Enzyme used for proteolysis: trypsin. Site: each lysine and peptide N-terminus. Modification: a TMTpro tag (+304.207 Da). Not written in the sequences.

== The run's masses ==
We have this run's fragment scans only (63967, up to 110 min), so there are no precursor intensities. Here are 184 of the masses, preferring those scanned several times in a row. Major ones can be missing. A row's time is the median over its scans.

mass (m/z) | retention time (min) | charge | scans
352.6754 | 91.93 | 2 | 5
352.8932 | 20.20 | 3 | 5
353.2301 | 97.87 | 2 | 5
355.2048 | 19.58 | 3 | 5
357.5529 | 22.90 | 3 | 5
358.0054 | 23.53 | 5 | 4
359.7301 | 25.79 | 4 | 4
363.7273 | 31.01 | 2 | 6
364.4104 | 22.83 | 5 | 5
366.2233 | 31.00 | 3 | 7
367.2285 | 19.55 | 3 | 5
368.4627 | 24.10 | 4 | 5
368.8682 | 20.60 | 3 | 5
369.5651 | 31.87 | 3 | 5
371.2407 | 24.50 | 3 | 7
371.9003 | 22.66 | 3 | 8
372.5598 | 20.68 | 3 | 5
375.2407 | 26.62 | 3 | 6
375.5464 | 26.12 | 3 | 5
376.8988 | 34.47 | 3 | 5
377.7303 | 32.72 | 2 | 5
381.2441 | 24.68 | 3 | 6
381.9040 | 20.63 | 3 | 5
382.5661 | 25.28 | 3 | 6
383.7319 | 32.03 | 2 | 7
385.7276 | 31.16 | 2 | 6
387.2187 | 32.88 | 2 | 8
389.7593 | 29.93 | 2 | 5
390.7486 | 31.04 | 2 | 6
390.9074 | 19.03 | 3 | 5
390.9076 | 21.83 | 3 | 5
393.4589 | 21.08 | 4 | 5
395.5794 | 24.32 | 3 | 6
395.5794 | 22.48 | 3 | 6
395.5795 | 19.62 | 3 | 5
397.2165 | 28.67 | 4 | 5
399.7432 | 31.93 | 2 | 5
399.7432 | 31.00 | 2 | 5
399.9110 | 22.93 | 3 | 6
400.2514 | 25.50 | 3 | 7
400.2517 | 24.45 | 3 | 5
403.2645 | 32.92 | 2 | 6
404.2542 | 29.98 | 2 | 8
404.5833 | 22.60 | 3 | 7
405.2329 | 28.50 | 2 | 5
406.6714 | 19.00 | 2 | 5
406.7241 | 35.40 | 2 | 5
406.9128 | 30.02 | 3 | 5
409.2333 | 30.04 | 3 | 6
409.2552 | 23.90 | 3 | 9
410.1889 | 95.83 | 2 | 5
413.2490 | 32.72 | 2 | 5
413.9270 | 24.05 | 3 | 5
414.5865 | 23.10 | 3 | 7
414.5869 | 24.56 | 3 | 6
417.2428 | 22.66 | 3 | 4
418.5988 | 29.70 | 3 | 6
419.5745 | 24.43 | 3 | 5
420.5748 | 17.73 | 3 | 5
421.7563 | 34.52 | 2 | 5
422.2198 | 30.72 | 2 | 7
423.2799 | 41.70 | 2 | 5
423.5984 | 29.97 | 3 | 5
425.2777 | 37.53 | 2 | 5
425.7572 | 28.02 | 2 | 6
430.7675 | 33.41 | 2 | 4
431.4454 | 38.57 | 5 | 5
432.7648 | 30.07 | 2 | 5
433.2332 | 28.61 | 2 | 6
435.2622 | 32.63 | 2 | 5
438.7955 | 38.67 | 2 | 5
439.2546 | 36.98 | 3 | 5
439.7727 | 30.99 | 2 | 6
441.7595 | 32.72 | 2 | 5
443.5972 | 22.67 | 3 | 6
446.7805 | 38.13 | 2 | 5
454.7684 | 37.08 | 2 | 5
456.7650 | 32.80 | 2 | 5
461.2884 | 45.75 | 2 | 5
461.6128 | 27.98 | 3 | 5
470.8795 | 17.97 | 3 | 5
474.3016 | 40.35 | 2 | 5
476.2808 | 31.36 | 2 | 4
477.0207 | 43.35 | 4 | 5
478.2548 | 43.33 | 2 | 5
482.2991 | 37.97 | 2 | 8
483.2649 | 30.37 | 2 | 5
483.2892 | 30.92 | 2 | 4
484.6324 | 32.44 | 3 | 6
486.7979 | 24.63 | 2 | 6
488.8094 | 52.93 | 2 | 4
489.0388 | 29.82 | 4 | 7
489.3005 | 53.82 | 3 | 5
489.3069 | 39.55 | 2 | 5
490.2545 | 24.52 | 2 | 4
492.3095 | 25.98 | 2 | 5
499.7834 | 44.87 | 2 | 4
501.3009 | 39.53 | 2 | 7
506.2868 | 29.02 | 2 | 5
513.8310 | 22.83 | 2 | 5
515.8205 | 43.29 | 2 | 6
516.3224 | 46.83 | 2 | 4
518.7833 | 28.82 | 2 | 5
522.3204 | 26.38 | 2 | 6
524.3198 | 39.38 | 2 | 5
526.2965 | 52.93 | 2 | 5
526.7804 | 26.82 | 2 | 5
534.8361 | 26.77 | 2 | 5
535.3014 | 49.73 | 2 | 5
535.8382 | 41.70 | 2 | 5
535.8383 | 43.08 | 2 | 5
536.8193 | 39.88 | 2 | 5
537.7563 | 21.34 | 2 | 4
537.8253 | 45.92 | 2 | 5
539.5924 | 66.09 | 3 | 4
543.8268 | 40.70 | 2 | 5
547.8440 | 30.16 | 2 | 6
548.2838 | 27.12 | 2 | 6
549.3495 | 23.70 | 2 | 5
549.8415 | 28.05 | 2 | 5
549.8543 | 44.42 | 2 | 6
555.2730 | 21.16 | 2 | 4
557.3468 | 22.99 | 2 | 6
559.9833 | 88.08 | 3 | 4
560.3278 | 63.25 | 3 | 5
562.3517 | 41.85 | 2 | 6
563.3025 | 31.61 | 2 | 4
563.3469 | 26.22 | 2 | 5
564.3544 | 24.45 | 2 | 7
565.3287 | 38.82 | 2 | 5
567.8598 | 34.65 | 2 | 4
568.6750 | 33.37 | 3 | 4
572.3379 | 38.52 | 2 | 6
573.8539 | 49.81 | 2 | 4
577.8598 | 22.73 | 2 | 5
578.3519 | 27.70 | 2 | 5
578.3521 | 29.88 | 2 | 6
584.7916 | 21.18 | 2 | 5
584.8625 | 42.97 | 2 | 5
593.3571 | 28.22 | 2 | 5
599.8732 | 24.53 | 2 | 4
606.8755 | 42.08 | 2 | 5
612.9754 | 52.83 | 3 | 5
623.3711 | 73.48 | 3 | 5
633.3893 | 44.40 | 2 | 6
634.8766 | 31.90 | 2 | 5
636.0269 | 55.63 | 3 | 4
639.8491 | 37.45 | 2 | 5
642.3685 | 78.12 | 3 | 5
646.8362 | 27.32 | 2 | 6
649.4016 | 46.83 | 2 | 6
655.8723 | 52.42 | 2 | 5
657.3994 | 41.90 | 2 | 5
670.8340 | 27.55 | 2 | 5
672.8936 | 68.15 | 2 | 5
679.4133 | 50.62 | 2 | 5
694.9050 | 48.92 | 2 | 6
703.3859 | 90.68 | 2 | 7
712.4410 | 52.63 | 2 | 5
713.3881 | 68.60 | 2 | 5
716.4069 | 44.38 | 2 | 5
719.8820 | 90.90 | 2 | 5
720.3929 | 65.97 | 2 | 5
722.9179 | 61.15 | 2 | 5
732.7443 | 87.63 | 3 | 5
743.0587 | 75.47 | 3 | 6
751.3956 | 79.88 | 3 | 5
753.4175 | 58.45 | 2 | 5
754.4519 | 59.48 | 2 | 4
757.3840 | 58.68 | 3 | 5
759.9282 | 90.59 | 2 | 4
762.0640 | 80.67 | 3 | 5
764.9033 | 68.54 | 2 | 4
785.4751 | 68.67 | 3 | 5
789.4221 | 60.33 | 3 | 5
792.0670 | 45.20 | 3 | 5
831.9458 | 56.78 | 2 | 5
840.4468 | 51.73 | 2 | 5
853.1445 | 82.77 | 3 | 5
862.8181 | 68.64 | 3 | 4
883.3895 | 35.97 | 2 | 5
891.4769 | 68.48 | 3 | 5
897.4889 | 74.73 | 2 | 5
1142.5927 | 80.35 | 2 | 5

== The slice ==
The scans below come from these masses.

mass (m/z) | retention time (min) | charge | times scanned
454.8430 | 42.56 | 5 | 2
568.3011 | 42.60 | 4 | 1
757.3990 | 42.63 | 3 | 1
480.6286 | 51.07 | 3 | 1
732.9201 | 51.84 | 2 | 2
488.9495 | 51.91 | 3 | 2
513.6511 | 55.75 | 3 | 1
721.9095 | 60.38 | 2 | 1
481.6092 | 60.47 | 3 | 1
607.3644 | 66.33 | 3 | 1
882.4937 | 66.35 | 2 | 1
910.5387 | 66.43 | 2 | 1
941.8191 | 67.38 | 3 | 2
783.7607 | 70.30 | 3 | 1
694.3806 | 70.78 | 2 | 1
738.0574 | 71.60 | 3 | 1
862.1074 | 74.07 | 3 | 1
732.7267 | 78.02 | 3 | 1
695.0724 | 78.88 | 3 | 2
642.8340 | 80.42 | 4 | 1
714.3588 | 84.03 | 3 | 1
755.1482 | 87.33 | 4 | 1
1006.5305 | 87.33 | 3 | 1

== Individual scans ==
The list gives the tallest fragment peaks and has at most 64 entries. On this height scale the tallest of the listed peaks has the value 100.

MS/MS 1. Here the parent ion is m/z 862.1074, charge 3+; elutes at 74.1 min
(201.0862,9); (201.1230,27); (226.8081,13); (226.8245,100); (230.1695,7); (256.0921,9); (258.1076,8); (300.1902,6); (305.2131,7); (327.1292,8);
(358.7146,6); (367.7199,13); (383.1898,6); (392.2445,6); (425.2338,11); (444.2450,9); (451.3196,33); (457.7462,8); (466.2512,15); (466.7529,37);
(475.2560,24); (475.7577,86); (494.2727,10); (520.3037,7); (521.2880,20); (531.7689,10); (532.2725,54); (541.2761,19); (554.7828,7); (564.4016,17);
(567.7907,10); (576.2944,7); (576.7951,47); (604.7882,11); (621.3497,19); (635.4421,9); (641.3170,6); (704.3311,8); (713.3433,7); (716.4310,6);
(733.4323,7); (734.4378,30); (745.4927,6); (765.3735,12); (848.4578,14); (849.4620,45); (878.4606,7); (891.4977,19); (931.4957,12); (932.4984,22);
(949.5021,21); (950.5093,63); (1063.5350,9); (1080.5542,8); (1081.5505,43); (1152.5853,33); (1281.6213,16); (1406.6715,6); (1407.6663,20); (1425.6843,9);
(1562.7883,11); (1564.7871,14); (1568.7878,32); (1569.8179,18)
Peptide: SEPM[+15.9949]LNDTESYFNTAIK
Match confidence: 0.90
Labelled peaks: 451.3196 (y1), 564.4016 (y2), 635.4421 (y3), 392.2445 (b1), 521.2880 (b2), 765.3735 (b4), 878.4606 (b5), 305.2131 (tag ion)

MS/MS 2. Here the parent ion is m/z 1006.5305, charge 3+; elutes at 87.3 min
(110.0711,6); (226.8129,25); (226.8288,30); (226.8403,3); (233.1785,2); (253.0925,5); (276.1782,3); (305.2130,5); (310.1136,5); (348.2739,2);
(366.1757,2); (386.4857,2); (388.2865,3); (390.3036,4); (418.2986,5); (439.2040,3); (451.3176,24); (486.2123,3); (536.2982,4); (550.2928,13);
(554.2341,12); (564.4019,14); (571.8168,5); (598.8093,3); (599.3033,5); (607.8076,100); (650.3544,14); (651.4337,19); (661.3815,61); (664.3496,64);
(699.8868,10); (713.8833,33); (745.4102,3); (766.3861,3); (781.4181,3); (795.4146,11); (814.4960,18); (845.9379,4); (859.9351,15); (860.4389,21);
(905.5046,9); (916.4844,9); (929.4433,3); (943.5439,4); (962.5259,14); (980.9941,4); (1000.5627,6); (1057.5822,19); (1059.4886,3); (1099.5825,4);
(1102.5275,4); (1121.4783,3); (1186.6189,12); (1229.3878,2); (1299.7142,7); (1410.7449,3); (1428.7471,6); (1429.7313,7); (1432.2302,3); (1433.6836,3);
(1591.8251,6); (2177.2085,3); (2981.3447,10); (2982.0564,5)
Peptide: LQDPFGHDLVYELEGGEYSLK
Match confidence: 0.99
Labelled peaks: 451.3176 (y1), 564.4019 (y2), 651.4337 (y3), 814.4960 (y4), 943.5439 (y5), 1000.5627 (y6), 1057.5822 (y7), 1186.6189 (y8), 1299.7142 (y9), 650.3544 (y9^2), 1428.7471 (y10), 1591.8251 (y11), 845.9379 (y12^2), 418.2986 (b1), 661.3815 (b3), 905.5046 (b5), 962.5259 (b6), 1099.5825 (b7), 550.2928 (b7^2), 607.8076 (b8^2), 664.3496 (b9^2), 713.8833 (b10^2), 795.4146 (b11^2), 859.9351 (b12^2), 916.4844 (b13^2), 980.9941 (b14^2), 1102.5275 (b17^2), 1410.7449 (y10-H2O), 598.8093 (b8-H2O^2), 599.3033 (b8-NH3^2), 390.3036 (a1), 253.0925 (internal HD), 310.1136 (internal GHD), 366.1757 (internal HDL), 439.2040 (internal PFGH), 554.2341 (internal PFGHD), 110.0711 (immonium H), 305.2130 (tag ion), 860.4389 (b12^2 isotope)

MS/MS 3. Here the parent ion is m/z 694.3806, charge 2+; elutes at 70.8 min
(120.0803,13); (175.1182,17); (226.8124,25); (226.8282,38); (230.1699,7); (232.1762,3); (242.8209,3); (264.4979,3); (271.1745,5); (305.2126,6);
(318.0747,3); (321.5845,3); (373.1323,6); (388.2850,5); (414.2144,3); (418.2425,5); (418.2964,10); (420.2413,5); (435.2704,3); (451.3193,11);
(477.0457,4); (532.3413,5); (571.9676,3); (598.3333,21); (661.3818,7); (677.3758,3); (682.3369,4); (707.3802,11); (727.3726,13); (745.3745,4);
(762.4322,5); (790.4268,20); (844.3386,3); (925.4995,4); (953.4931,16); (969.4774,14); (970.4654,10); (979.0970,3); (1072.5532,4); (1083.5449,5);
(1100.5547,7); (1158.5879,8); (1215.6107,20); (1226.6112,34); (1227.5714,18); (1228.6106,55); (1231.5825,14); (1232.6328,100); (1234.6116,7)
Peptide: LNEEYFLR
Match confidence: 0.99
Labelled peaks: 175.1182 (y1), 435.2704 (y3), 598.3333 (y4), 727.3726 (y5), 970.4654 (y7), 418.2964 (b1), 532.3413 (b2), 661.3818 (b3), 790.4268 (b4), 953.4931 (b5), 1100.5547 (b6), 271.1745 (y2-NH3), 418.2425 (y3-NH3), 1083.5449 (b6-NH3), 762.4322 (a4), 373.1323 (internal NEE), 120.0803 (immonium F), 305.2126 (tag ion)

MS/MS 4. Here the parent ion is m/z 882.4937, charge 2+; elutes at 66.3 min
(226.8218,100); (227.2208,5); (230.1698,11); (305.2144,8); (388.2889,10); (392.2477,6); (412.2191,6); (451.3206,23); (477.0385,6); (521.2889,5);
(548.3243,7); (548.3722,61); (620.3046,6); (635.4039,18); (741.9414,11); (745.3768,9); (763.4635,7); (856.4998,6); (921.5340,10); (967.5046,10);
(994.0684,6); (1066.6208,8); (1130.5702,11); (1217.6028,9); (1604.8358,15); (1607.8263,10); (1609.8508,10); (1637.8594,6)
Peptide: not identified

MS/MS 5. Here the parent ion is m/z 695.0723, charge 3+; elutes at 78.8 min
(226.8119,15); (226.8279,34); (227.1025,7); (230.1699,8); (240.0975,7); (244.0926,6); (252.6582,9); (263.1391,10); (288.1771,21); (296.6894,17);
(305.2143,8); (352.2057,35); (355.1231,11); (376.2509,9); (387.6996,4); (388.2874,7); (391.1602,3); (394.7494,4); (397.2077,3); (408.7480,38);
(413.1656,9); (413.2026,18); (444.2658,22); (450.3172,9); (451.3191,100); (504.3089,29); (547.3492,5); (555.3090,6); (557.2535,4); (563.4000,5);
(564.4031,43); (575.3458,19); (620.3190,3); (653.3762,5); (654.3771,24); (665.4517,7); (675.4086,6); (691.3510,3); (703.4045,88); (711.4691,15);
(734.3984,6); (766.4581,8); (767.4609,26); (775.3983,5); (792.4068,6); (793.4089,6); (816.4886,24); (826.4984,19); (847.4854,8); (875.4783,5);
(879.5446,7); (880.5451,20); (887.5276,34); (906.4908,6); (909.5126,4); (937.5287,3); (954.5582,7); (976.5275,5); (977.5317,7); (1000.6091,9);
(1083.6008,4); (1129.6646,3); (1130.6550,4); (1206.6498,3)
Peptide: AQAQIALEQDFIK
Match confidence: 0.99
Labelled peaks: 451.3191 (y1), 564.4031 (y2), 711.4691 (y3), 826.4984 (y4), 954.5582 (y5), 1083.6008 (y6), 376.2509 (b1), 504.3089 (b2), 575.3458 (b3), 703.4045 (b4), 816.4886 (b5), 887.5276 (b6), 1000.6091 (b7), 937.5287 (y5-NH3), 547.3492 (a3), 675.4086 (a4), 244.0926 (internal QD), 391.1602 (internal QDF), 305.2143 (tag ion)

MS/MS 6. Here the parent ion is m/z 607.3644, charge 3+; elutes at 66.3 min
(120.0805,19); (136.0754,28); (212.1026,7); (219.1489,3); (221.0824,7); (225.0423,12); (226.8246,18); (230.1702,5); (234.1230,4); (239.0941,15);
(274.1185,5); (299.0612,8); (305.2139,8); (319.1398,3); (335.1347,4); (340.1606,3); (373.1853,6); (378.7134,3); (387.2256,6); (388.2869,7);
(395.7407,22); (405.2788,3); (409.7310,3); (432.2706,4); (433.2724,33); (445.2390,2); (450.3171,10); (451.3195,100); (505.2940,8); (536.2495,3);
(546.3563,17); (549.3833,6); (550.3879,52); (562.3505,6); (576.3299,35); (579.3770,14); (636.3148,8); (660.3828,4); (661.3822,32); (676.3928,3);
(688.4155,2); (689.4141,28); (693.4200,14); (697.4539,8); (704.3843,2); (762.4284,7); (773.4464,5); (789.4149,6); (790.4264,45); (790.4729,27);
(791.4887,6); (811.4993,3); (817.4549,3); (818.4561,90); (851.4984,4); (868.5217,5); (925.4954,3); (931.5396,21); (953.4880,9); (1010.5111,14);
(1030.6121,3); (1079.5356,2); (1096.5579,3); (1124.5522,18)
Peptide: AEALEIVPNQK
Match confidence: 0.99
Labelled peaks: 451.3195 (y1), 579.3770 (y2), 693.4200 (y3), 790.4729 (y4), 395.7407 (y4^2), 505.2940 (b2), 576.3299 (b3), 689.4141 (b4), 818.4561 (b5), 931.5396 (b6), 1030.6121 (b7), 562.3505 (y2-NH3), 676.3928 (y3-NH3), 773.4464 (y4-NH3), 387.2256 (y4-NH3^2), 212.1026 (internal PN), 340.1606 (internal PNQ), 305.2139 (tag ion)

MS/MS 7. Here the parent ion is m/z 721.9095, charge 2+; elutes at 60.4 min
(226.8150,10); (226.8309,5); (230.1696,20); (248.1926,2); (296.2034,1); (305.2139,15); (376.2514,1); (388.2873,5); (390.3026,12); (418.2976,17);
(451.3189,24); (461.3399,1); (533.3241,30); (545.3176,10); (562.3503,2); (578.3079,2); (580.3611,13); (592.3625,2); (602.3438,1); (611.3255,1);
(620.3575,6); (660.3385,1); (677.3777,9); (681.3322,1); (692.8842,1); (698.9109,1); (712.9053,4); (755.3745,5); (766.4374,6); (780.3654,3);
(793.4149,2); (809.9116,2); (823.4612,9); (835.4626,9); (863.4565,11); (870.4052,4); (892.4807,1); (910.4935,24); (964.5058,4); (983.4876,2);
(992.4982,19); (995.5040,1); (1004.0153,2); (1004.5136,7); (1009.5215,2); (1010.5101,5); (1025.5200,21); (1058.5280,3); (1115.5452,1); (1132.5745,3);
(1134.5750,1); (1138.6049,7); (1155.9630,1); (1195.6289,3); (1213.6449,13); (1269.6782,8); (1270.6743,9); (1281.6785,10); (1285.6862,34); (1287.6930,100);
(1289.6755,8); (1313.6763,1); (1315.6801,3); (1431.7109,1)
Peptide: IDSGWEK
Match confidence: 0.99
Labelled peaks: 451.3189 (y1), 580.3611 (y2), 766.4374 (y3), 823.4612 (y4), 910.4935 (y5), 1025.5200 (y6), 418.2976 (b1), 533.3241 (b2), 620.3575 (b3), 677.3777 (b4), 863.4565 (b5), 992.4982 (b6), 562.3503 (y2-H2O), 892.4807 (y5-H2O), 602.3438 (b3-H2O), 390.3026 (a1), 592.3625 (a3), 835.4626 (a5), 964.5058 (a6), 712.9053 (prec-H2O^2), 305.2139 (tag ion)

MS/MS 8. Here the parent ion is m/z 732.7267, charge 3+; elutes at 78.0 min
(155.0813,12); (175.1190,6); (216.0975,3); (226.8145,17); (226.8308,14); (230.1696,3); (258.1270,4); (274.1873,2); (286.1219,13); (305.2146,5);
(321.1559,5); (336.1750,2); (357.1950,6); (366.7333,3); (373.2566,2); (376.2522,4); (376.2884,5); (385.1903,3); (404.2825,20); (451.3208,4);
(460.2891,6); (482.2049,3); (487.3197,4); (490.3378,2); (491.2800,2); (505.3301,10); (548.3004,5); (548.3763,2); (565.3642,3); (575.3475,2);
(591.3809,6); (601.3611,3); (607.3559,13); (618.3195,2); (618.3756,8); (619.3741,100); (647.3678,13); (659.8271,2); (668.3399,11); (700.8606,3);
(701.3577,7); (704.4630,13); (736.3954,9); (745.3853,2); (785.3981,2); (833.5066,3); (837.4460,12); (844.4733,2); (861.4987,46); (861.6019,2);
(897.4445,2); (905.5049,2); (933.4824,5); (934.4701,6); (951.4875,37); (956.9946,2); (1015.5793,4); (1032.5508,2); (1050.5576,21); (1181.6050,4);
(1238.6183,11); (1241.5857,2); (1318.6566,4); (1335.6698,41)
Peptide: VTNIEPGMVNTEFSVVR
Match confidence: 0.99
Labelled peaks: 175.1190 (y1), 274.1873 (y2), 373.2566 (y3), 460.2891 (y4), 607.3559 (y5), 736.3954 (y6), 837.4460 (y7), 951.4875 (y8), 1050.5576 (y9), 1181.6050 (y10), 1238.6183 (y11), 1335.6698 (y12), 668.3399 (y12^2), 404.2825 (b1), 505.3301 (b2), 619.3741 (b3), 861.4987 (b5), 1015.5793 (b7), 933.4824 (y8-H2O), 934.4701 (y8-NH3), 1032.5508 (y9-H2O), 1318.6566 (y12-NH3), 659.8271 (y12-NH3^2), 487.3197 (b2-H2O), 601.3611 (b3-H2O), 844.4733 (b5-NH3), 376.2884 (a1), 591.3809 (a3), 833.5066 (a5), 155.0813 (internal PG), 216.0975 (internal TN), 286.1219 (internal PGM), 385.1903 (internal PGMV), 305.2146 (tag ion)

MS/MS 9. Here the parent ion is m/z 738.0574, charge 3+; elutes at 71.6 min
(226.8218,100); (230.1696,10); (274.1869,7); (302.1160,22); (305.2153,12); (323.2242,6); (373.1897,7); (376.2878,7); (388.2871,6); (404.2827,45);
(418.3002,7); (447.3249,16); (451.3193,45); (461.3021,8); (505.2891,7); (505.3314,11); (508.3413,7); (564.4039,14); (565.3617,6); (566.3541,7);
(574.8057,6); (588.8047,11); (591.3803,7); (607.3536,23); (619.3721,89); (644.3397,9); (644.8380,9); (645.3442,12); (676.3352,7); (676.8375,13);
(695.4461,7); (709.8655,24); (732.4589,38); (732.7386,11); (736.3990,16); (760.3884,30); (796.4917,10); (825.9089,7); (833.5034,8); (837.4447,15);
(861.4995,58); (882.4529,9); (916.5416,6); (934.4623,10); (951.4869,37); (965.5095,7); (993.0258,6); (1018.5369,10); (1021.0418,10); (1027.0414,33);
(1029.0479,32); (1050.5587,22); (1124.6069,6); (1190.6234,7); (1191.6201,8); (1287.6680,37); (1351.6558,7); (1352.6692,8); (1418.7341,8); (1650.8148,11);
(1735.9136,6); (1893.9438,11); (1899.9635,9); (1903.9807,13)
Compared with scan 8, the neutral mass is about 15.99 Da heavier. Shared peaks include scan 8's b3, b5, y2, y5, y6, y7, y8 and y9. Moved by the same mass, divided by the ion's charge: scan 8's y12 to 1351.6558, y12^2 to 676.3352.
Peptide: VTNIEPGM[+15.9949]VNTEFSVVR
Match confidence: 0.99
Labelled peaks: 274.1869 (y2), 607.3536 (y5), 736.3990 (y6), 837.4447 (y7), 951.4869 (y8), 1050.5587 (y9), 1351.6558 (y12), 676.3352 (y12^2), 404.2827 (b1), 505.3314 (b2), 619.3721 (b3), 732.4589 (b4), 861.4995 (b5), 934.4623 (y8-NH3), 1287.6680 (y12-CH4SO), 644.3397 (y12-CH4SO^2), 376.2878 (a1), 591.3803 (a3), 833.5034 (a5), 302.1160 (internal PGM[+15.9949]), 305.2153 (tag ion), 644.8380 (y12-CH4SO^2 isotope), 645.3442 (y12-CH4SO^2 2nd isotope), 1352.6692 (y12 isotope)

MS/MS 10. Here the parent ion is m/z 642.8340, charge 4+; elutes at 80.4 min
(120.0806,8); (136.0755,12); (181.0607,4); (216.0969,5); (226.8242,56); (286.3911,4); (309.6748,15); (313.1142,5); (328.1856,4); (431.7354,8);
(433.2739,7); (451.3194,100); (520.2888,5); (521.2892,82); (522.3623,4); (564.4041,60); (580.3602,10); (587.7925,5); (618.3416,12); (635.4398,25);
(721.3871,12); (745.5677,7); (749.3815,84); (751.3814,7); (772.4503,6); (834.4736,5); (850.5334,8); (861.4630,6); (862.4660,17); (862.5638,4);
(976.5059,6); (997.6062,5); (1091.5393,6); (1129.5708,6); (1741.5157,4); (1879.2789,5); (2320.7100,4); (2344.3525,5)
Compared with scan 1, this peptide measures about 15.99 Da lighter. The peaks in common include scan 1's b2, y1, y2 and y3. Shifted by that mass: scan 1's b4 to 749.3815, b5 to 862.4660.
Peptide: SEPMLNDTESYFNTAIK
Match confidence: 0.99
Labelled peaks: 451.3194 (y1), 564.4041 (y2), 635.4398 (y3), 850.5334 (y5), 997.6062 (y6), 521.2892 (b2), 618.3416 (b3), 749.3815 (b4), 862.4660 (b5), 976.5059 (b6), 1091.5393 (b7), 721.3871 (a4), 834.4736 (a5), 216.0969 (internal NT), 120.0806 (immonium F), 136.0755 (immonium Y)

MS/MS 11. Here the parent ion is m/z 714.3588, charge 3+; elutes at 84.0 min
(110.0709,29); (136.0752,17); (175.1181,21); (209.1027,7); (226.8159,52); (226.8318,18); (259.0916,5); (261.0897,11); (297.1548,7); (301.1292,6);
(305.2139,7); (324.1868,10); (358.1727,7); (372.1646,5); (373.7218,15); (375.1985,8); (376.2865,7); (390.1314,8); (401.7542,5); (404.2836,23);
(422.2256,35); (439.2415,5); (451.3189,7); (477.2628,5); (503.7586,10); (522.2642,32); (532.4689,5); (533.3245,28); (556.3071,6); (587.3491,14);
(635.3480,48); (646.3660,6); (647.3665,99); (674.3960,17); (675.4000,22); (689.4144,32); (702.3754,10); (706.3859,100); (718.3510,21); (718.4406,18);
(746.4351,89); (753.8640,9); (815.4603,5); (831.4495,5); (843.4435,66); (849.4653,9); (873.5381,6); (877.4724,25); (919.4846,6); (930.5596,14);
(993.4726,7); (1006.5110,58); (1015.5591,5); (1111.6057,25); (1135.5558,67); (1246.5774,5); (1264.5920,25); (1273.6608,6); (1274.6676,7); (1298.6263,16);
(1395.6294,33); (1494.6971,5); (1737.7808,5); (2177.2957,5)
Peptide: VENVMEEYHAIFAER
Match confidence: 0.99
Labelled peaks: 175.1181 (y1), 375.1985 (y3), 522.2642 (y4), 635.3480 (y5), 706.3859 (y6), 843.4435 (y7), 422.2256 (y7^2), 503.7586 (y8^2), 1264.5920 (y10), 1395.6294 (y11), 1494.6971 (y12), 1737.7808 (y14), 404.2836 (b1), 533.3245 (b2), 647.3665 (b3), 746.4351 (b4), 877.4724 (b5), 1006.5110 (b6), 1135.5558 (b7), 1298.6263 (b8), 718.3510 (b9^2), 753.8640 (b10^2), 358.1727 (y3-NH3), 1246.5774 (y10-H2O), 376.2865 (a1), 718.4406 (a4), 209.1027 (internal HA), 259.0916 (internal EE), 261.0897 (internal ME), 301.1292 (internal YH), 372.1646 (internal YHA), 390.1314 (internal MEE), 110.0709 (immonium H), 136.0752 (immonium Y), 305.2139 (tag ion)

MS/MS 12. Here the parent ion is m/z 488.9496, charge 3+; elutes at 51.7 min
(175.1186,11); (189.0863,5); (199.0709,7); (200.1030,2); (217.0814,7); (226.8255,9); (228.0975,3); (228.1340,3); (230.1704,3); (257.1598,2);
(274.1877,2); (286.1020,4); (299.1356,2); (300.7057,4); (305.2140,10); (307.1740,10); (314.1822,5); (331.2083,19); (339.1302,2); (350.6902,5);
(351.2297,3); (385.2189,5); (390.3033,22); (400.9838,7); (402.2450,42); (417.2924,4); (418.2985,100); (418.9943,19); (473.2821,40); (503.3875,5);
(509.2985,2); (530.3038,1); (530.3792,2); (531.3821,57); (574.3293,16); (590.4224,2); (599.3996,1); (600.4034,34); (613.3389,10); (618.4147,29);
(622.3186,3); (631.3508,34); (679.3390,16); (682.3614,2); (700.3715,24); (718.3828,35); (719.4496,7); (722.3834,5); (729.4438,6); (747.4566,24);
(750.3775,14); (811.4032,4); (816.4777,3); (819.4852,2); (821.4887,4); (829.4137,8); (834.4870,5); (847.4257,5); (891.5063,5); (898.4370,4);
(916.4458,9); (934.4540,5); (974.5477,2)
Peptide: IISESGTAAGVR
Match confidence: 0.99
Labelled peaks: 175.1186 (y1), 274.1877 (y2), 331.2083 (y3), 402.2450 (y4), 473.2821 (y5), 574.3293 (y6), 631.3508 (y7), 718.3828 (y8), 847.4257 (y9), 934.4540 (y10), 418.2985 (b1), 531.3821 (b2), 618.4147 (b3), 747.4566 (b4), 834.4870 (b5), 891.5063 (b6), 257.1598 (y2-NH3), 314.1822 (y3-NH3), 385.2189 (y4-NH3), 613.3389 (y7-H2O), 307.1740 (y7-H2O^2), 700.3715 (y8-H2O), 350.6902 (y8-H2O^2), 829.4137 (y9-H2O), 916.4458 (y10-H2O), 600.4034 (b3-H2O), 729.4438 (b4-H2O), 816.4777 (b5-H2O), 974.5477 (b7-H2O), 390.3033 (a1), 503.3875 (a2), 590.4224 (a3), 189.0863 (internal SE-CO), 199.0709 (internal SE-H2O), 200.1030 (internal AAG), 217.0814 (internal SE), 228.1340 (internal AGV), 305.2140 (tag ion)

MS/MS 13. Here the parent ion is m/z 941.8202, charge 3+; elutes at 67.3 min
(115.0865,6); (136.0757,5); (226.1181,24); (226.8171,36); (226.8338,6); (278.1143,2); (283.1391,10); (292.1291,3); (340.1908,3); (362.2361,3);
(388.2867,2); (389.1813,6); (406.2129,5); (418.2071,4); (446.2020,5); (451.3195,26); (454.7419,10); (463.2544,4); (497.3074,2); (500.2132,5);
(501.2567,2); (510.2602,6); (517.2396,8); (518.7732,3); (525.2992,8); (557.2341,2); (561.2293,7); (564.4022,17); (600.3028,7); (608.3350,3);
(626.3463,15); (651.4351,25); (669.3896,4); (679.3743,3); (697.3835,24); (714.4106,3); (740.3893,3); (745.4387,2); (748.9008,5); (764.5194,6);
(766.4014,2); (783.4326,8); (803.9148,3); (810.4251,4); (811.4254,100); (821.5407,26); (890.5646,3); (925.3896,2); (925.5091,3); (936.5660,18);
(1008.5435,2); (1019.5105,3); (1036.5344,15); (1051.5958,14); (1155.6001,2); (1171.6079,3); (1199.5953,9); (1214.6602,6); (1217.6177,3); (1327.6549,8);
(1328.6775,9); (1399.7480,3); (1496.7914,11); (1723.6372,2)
Peptide: GYTANPQYQPANYDN[+0.9840]GLSLK
Match confidence: 0.99
Labelled peaks: 451.3195 (y1), 564.4022 (y2), 651.4351 (y3), 764.5194 (y4), 821.5407 (y5), 936.5660 (y6), 1051.5958 (y7), 1214.6602 (y8), 1399.7480 (y10), 1496.7914 (y11), 748.9008 (y11^2), 362.2361 (b1), 525.2992 (b2), 626.3463 (b3), 697.3835 (b4), 811.4254 (b5), 1036.5344 (b7), 1199.5953 (b8), 1327.6549 (b9), 740.3893 (y11-NH3^2), 803.9148 (y12-H2O^2), 608.3350 (b3-H2O), 679.3743 (b4-H2O), 1019.5105 (b7-NH3), 497.3074 (a2), 669.3896 (a4), 783.4326 (a5), 1008.5435 (a7), 1171.6079 (a8), 226.1181 (internal PQ), 278.1143 (internal NY), 283.1391 (internal ANP), 292.1291 (internal QY), 389.1813 (internal PQY), 446.2020 (internal PANY), 517.2396 (internal PQYQ), 561.2293 (internal PANYD), 136.0757 (immonium Y)

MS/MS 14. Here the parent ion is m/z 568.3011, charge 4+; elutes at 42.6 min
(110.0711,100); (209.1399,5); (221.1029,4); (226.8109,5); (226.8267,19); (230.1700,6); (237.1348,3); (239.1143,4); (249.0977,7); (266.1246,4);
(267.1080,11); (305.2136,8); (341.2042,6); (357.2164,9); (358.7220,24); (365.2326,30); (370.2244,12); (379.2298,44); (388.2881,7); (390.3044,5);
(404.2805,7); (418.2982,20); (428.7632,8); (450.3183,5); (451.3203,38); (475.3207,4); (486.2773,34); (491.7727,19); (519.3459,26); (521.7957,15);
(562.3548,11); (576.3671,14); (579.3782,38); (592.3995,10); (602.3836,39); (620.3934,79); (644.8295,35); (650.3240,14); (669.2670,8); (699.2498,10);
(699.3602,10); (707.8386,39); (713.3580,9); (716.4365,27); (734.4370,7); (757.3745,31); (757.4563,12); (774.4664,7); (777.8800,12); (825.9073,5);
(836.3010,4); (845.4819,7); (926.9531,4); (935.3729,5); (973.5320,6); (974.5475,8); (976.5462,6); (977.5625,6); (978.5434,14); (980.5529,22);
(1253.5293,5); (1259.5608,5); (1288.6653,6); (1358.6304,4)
Peptide: LTTHVDAMDHEHQK
Match confidence: 0.99
Labelled peaks: 451.3203 (y1), 579.3782 (y2), 716.4365 (y3), 358.7220 (y3^2), 845.4819 (y4), 491.7727 (y5^2), 650.3240 (y8^2), 707.8386 (y9^2), 757.3745 (y10^2), 825.9073 (y11^2), 926.9531 (y13^2), 418.2982 (b1), 519.3459 (b2), 620.3934 (b3), 757.4563 (b4), 379.2298 (b4^2), 428.7632 (b5^2), 486.2773 (b6^2), 521.7957 (b7^2), 644.8295 (b9^2), 713.3580 (b10^2), 777.8800 (b11^2), 562.3548 (y2-NH3), 602.3836 (b3-H2O), 370.2244 (b4-H2O^2), 390.3044 (a1), 592.3995 (a3), 209.1399 (internal HV-CO), 221.1029 (internal TH-H2O), 237.1348 (internal HV), 239.1143 (internal TH), 249.0977 (internal HE-H2O), 266.1246 (internal HQ), 267.1080 (internal HE), 110.0711 (immonium H), 305.2136 (tag ion)

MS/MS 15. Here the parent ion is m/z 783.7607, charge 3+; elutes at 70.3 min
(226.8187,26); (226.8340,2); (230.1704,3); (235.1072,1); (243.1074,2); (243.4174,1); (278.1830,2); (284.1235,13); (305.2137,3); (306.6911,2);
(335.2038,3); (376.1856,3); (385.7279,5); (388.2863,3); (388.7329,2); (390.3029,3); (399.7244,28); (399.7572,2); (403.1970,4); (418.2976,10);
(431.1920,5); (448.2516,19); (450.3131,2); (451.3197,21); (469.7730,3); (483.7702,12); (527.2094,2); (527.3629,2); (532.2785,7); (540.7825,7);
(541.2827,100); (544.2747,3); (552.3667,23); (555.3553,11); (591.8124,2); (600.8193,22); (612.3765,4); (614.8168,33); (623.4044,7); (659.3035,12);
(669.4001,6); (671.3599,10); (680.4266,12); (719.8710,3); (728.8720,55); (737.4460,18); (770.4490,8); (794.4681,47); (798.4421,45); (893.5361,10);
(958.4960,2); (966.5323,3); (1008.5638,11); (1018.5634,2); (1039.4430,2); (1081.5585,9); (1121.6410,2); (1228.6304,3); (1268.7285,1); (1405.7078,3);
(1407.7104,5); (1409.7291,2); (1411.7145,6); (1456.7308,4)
Peptide: LHGGEPAN[+0.9840]FLDVGGGATK
Match confidence: 0.99
Labelled peaks: 451.3197 (y1), 552.3667 (y2), 623.4044 (y3), 680.4266 (y4), 737.4460 (y5), 794.4681 (y6), 893.5361 (y7), 1008.5638 (y8), 1121.6410 (y9), 418.2976 (b1), 555.3553 (b2), 278.1830 (b2^2), 612.3765 (b3), 306.6911 (b3^2), 669.4001 (b4), 335.2038 (b4^2), 798.4421 (b5), 399.7244 (b5^2), 448.2516 (b6^2), 966.5323 (b7), 483.7702 (b7^2), 1081.5585 (b8), 541.2827 (b8^2), 1228.6304 (b9), 614.8168 (b9^2), 671.3599 (b10^2), 1456.7308 (b11), 728.8720 (b11^2), 388.7329 (y6-H2O^2), 532.2785 (b8-H2O^2), 719.8710 (b11-H2O^2), 390.3029 (a1), 527.3629 (a2), 770.4490 (a5), 243.1074 (internal GGGA), 284.1235 (internal GEP), 376.1856 (internal N[+0.9840]FL), 431.1920 (internal PAN[+0.9840]F), 544.2747 (internal PAN[+0.9840]FL), 659.3035 (internal PAN[+0.9840]FLD), 305.2137 (tag ion)

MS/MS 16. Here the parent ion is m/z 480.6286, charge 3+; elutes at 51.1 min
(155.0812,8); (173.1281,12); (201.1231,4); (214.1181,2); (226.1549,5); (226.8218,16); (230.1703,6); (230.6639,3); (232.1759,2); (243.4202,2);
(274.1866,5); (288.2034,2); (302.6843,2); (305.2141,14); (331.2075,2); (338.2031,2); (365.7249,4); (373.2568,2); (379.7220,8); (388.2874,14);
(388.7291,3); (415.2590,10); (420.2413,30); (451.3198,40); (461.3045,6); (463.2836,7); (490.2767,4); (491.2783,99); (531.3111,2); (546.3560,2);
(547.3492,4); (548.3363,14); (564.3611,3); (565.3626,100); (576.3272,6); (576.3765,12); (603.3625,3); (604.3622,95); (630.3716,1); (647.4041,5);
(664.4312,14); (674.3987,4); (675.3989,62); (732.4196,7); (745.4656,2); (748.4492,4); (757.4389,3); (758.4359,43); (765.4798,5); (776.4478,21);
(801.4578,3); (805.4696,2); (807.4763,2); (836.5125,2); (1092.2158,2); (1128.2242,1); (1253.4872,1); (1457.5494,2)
Peptide: DAIATVNK
Match confidence: 0.99
Labelled peaks: 451.3198 (y1), 565.3626 (y2), 664.4312 (y3), 765.4798 (y4), 836.5125 (y5), 420.2413 (b1), 491.2783 (b2), 604.3622 (b3), 675.3989 (b4), 776.4478 (b5), 547.3492 (y2-H2O), 548.3363 (y2-NH3), 647.4041 (y3-NH3), 748.4492 (y4-NH3), 758.4359 (b5-H2O), 463.2836 (a2), 173.1281 (internal TV-CO), 201.1231 (internal TV), 214.1181 (internal VN), 305.2141 (tag ion)

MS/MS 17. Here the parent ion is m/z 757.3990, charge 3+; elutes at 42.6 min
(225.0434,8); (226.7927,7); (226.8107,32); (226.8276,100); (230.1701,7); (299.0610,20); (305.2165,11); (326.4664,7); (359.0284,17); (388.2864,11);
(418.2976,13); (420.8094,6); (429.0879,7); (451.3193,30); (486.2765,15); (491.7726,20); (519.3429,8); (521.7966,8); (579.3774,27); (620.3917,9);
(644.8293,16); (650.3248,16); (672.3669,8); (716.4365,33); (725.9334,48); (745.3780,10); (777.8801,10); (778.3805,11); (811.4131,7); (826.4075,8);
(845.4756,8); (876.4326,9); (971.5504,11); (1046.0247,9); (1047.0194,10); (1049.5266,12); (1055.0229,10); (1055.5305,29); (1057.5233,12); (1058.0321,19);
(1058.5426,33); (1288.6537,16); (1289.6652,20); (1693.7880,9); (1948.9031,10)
Same neutral mass as scan 14, in a different charge state and at about the same time. Shared peaks include scan 14's b9^2, b11^2, y1, y2, y3, y4, y5^2 and y8^2.
Peptide: LTTHVDAMDHEHQK
Match confidence: 0.99
Labelled peaks: 451.3193 (y1), 579.3774 (y2), 716.4365 (y3), 845.4756 (y4), 491.7726 (y5^2), 650.3248 (y8^2), 876.4326 (y12^2), 418.2976 (b1), 519.3429 (b2), 620.3917 (b3), 971.5504 (b6), 486.2765 (b6^2), 521.7966 (b7^2), 1288.6537 (b9), 644.8293 (b9^2), 777.8801 (b11^2), 305.2165 (tag ion), 778.3805 (b11^2 isotope), 1289.6652 (b9 isotope)

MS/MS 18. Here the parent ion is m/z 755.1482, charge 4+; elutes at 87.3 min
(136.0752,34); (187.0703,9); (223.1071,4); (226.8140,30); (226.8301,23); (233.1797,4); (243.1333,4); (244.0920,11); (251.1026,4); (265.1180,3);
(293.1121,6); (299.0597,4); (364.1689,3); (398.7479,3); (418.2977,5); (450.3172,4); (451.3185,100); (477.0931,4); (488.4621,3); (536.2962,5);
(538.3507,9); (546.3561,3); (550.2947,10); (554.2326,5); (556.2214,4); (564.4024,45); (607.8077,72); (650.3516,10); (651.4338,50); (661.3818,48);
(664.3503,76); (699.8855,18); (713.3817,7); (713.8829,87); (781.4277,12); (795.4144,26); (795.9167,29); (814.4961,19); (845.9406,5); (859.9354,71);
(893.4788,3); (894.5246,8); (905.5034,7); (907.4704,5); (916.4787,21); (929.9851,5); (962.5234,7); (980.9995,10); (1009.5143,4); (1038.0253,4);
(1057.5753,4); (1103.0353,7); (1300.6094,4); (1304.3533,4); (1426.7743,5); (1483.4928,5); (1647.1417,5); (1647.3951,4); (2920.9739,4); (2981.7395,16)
The same neutral mass as scan 2, at another charge and at about the same time. The peaks in common include scan 2's b14^2, y1, y2, y3, y4, y7, y9^2 and y12^2.
Peptide: LQDPFGHDLVYELEGGEYSLK
Match confidence: 0.99
Labelled peaks: 451.3185 (y1), 564.4024 (y2), 651.4338 (y3), 814.4961 (y4), 1057.5753 (y7), 650.3516 (y9^2), 845.9406 (y12^2), 418.2977 (b1), 546.3561 (b2), 661.3818 (b3), 905.5034 (b5), 962.5234 (b6), 550.2947 (b7^2), 607.8077 (b8^2), 664.3503 (b9^2), 713.8829 (b10^2), 795.4144 (b11^2), 859.9354 (b12^2), 916.4787 (b13^2), 980.9995 (b14^2), 1009.5143 (b15^2), 1038.0253 (b16^2), 398.7479 (y4-H2O^2), 893.4788 (y13-H2O^2), 907.4704 (b13-H2O^2), 187.0703 (internal EG), 223.1071 (internal YS-CO), 243.1333 (internal EL), 244.0920 (internal QD), 251.1026 (internal YS), 265.1180 (internal YE-CO), 293.1121 (internal YE), 554.2326 (internal PFGHD), 136.0752 (immonium Y), 795.9167 (b11^2 isotope)

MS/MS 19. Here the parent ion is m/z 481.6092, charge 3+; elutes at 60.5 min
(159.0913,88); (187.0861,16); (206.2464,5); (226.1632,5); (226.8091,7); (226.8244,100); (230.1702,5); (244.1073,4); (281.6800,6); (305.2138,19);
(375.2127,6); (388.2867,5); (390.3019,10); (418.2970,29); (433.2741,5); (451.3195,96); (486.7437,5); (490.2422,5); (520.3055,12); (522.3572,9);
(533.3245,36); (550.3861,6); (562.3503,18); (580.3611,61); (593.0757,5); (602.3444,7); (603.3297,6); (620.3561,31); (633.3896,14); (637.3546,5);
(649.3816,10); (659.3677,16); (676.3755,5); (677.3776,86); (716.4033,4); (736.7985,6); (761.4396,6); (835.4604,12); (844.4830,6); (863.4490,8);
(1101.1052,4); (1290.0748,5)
The same neutral mass as scan 7, at another charge and at about the same time. Shared peaks include scan 7's b1, b2, b3, b4, b5, y1 and y2.
Peptide: IDSGWEK
Match confidence: 0.98
Labelled peaks: 451.3195 (y1), 226.1632 (y1^2), 580.3611 (y2), 418.2970 (b1), 533.3245 (b2), 620.3561 (b3), 677.3776 (b4), 863.4490 (b5), 562.3503 (y2-H2O), 281.6800 (y2-H2O^2), 375.2127 (y3-NH3^2), 602.3444 (b3-H2O), 659.3677 (b4-H2O), 390.3019 (a1), 649.3816 (a4), 835.4604 (a5), 244.1073 (internal GW), 159.0913 (immonium W), 305.2138 (tag ion)

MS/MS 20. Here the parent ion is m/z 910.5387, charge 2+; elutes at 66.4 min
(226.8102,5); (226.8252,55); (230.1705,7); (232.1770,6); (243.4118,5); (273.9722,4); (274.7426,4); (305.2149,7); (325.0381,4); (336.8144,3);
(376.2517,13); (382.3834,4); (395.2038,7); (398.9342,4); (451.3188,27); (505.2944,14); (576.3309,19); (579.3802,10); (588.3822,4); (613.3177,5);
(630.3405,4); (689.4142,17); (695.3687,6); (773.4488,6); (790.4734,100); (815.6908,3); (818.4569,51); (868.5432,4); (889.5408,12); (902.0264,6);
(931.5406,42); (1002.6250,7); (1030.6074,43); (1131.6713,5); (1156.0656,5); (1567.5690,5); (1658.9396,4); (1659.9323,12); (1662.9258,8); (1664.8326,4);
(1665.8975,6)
The same neutral mass as scan 6, in a different charge state and at about the same time. The peaks in common include scan 6's b3, b4, b5, b6, b7, y1, y2 and y4.
Peptide: AEALEIVPNQK
Match confidence: 0.99
Labelled peaks: 451.3188 (y1), 579.3802 (y2), 790.4734 (y4), 889.5408 (y5), 1002.6250 (y6), 1131.6713 (y7), 376.2517 (b1), 505.2944 (b2), 576.3309 (b3), 689.4142 (b4), 818.4569 (b5), 931.5406 (b6), 1030.6074 (b7), 773.4488 (y4-NH3), 902.0264 (prec-NH3^2), 305.2149 (tag ion)

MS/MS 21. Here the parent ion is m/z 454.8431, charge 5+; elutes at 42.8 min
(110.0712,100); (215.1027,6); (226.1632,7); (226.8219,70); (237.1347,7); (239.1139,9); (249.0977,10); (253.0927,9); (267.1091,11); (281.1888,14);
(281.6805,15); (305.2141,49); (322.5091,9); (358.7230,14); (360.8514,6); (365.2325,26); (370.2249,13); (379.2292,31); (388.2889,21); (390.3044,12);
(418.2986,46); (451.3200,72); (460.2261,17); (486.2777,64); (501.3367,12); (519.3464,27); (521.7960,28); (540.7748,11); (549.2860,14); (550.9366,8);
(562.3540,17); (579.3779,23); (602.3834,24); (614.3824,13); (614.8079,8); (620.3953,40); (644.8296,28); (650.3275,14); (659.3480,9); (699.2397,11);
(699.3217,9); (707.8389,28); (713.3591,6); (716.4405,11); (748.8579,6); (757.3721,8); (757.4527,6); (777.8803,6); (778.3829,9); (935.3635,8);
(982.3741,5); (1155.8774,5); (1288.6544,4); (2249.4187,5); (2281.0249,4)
The same neutral mass as scan 14, at another charge and at about the same time. The peaks in common include that scan's b11^2, y1, y2, y3, y3^2, y8^2, y9^2 and y10^2.
Peptide: LTTHVDAMDHEHQK
Match confidence: 0.99
Labelled peaks: 451.3200 (y1), 226.1632 (y1^2), 579.3779 (y2), 716.4405 (y3), 358.7230 (y3^2), 549.2860 (y6^2), 614.8079 (y7^2), 650.3275 (y8^2), 707.8389 (y9^2), 757.3721 (y10^2), 550.9366 (y11^3), 418.2986 (b1), 519.3464 (b2), 620.3953 (b3), 757.4527 (b4), 379.2292 (b4^2), 486.2777 (b6^2), 521.7960 (b7^2), 1288.6544 (b9), 644.8296 (b9^2), 713.3591 (b10^2), 777.8803 (b11^2), 562.3540 (y2-NH3), 281.6805 (y2-NH3^2), 540.7748 (y6-NH3^2), 699.3217 (y9-NH3^2), 748.8579 (y10-NH3^2), 501.3367 (b2-H2O), 602.3834 (b3-H2O), 370.2249 (b4-H2O^2), 390.3044 (a1), 215.1027 (internal VD), 237.1347 (internal HV), 239.1139 (internal TH), 249.0977 (internal HE-H2O), 253.0927 (internal DH), 267.1091 (internal HE), 110.0712 (immonium H), 305.2141 (tag ion), 778.3829 (b11^2 isotope)

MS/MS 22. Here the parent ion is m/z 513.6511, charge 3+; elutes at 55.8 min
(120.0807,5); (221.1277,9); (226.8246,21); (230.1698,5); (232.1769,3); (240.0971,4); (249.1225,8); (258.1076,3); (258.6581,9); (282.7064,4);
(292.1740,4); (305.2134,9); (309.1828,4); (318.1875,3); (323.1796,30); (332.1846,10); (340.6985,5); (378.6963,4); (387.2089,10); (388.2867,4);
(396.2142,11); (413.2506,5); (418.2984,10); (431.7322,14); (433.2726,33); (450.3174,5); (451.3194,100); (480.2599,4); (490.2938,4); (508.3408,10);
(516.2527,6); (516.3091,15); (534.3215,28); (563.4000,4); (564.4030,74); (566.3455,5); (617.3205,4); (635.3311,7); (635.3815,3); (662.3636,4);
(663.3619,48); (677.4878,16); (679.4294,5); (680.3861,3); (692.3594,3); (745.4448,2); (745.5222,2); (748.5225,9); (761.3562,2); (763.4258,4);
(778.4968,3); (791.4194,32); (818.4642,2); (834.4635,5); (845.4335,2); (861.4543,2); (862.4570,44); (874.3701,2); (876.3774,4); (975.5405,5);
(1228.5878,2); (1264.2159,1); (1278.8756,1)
Peptide: QTEQALLK
Match confidence: 0.99
Labelled peaks: 451.3194 (y1), 564.4030 (y2), 282.7064 (y2^2), 677.4878 (y3), 748.5225 (y4), 433.2726 (b1), 534.3215 (b2), 663.3619 (b3), 791.4194 (b4), 862.4570 (b5), 975.5405 (b6), 516.3091 (b2-H2O), 845.4335 (b5-NH3), 763.4258 (a4), 834.4635 (a5), 240.0971 (internal EQ-H2O), 258.1076 (internal EQ), 305.2134 (tag ion)

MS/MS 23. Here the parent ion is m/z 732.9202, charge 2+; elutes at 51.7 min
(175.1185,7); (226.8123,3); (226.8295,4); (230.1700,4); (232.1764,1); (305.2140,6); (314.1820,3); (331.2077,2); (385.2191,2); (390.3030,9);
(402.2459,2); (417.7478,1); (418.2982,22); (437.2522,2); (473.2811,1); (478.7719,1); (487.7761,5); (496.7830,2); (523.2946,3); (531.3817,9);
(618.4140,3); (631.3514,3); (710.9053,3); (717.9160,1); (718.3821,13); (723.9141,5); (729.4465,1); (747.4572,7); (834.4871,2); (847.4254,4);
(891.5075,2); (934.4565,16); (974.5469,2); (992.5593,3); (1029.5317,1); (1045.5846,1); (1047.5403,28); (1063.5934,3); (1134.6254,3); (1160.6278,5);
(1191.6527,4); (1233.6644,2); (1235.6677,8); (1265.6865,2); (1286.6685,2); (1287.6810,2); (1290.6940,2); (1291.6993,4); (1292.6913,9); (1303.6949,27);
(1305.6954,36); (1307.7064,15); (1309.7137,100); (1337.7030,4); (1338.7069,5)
The same neutral mass as scan 12, in a different charge state and at about the same time. The peaks in common include that scan's y1, y3, y4, y5, y7, y8, y9 and y10.
Peptide: IISESGTAAGVR
Match confidence: 0.99
Labelled peaks: 175.1185 (y1), 331.2077 (y3), 402.2459 (y4), 473.2811 (y5), 631.3514 (y7), 718.3821 (y8), 847.4254 (y9), 934.4565 (y10), 1047.5403 (y11), 418.2982 (b1), 531.3817 (b2), 618.4140 (b3), 747.4572 (b4), 834.4871 (b5), 891.5075 (b6), 992.5593 (b7), 1063.5934 (b8), 1134.6254 (b9), 1191.6527 (b10), 314.1820 (y3-NH3), 385.2191 (y4-NH3), 1029.5317 (y11-H2O), 729.4465 (b4-H2O), 974.5469 (b7-H2O), 1045.5846 (b8-H2O), 390.3030 (a1), 723.9141 (prec-H2O^2), 305.2140 (tag ion)

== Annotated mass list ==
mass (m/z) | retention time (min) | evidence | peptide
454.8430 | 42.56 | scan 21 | LTTHVDAMDHEHQK
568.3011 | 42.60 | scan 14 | LTTHVDAMDHEHQK
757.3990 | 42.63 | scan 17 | LTTHVDAMDHEHQK
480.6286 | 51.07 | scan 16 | DAIATVNK
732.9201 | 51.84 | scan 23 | IISESGTAAGVR
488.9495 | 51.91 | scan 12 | IISESGTAAGVR
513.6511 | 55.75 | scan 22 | QTEQALLK
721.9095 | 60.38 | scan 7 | IDSGWEK
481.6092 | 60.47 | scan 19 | IDSGWEK
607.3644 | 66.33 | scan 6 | AEALEIVPNQK
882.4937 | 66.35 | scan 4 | unknown
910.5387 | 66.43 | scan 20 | AEALEIVPNQK
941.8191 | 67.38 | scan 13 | GYTANPQYQPANYDN[+0.9840]GLSLK
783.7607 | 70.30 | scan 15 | LHGGEPAN[+0.9840]FLDVGGGATK
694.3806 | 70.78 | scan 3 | LNEEYFLR
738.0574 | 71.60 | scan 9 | VTNIEPGM[+15.9949]VNTEFSVVR
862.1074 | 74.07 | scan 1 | SEPM[+15.9949]LNDTESYFNTAIK
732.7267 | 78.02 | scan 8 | VTNIEPGMVNTEFSVVR
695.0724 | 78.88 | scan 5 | AQAQIALEQDFIK
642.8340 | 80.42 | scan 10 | SEPMLNDTESYFNTAIK
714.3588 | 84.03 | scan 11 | VENVMEEYHAIFAER
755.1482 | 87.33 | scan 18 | LQDPFGHDLVYELEGGEYSLK
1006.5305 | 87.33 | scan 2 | LQDPFGHDLVYELEGGEYSLK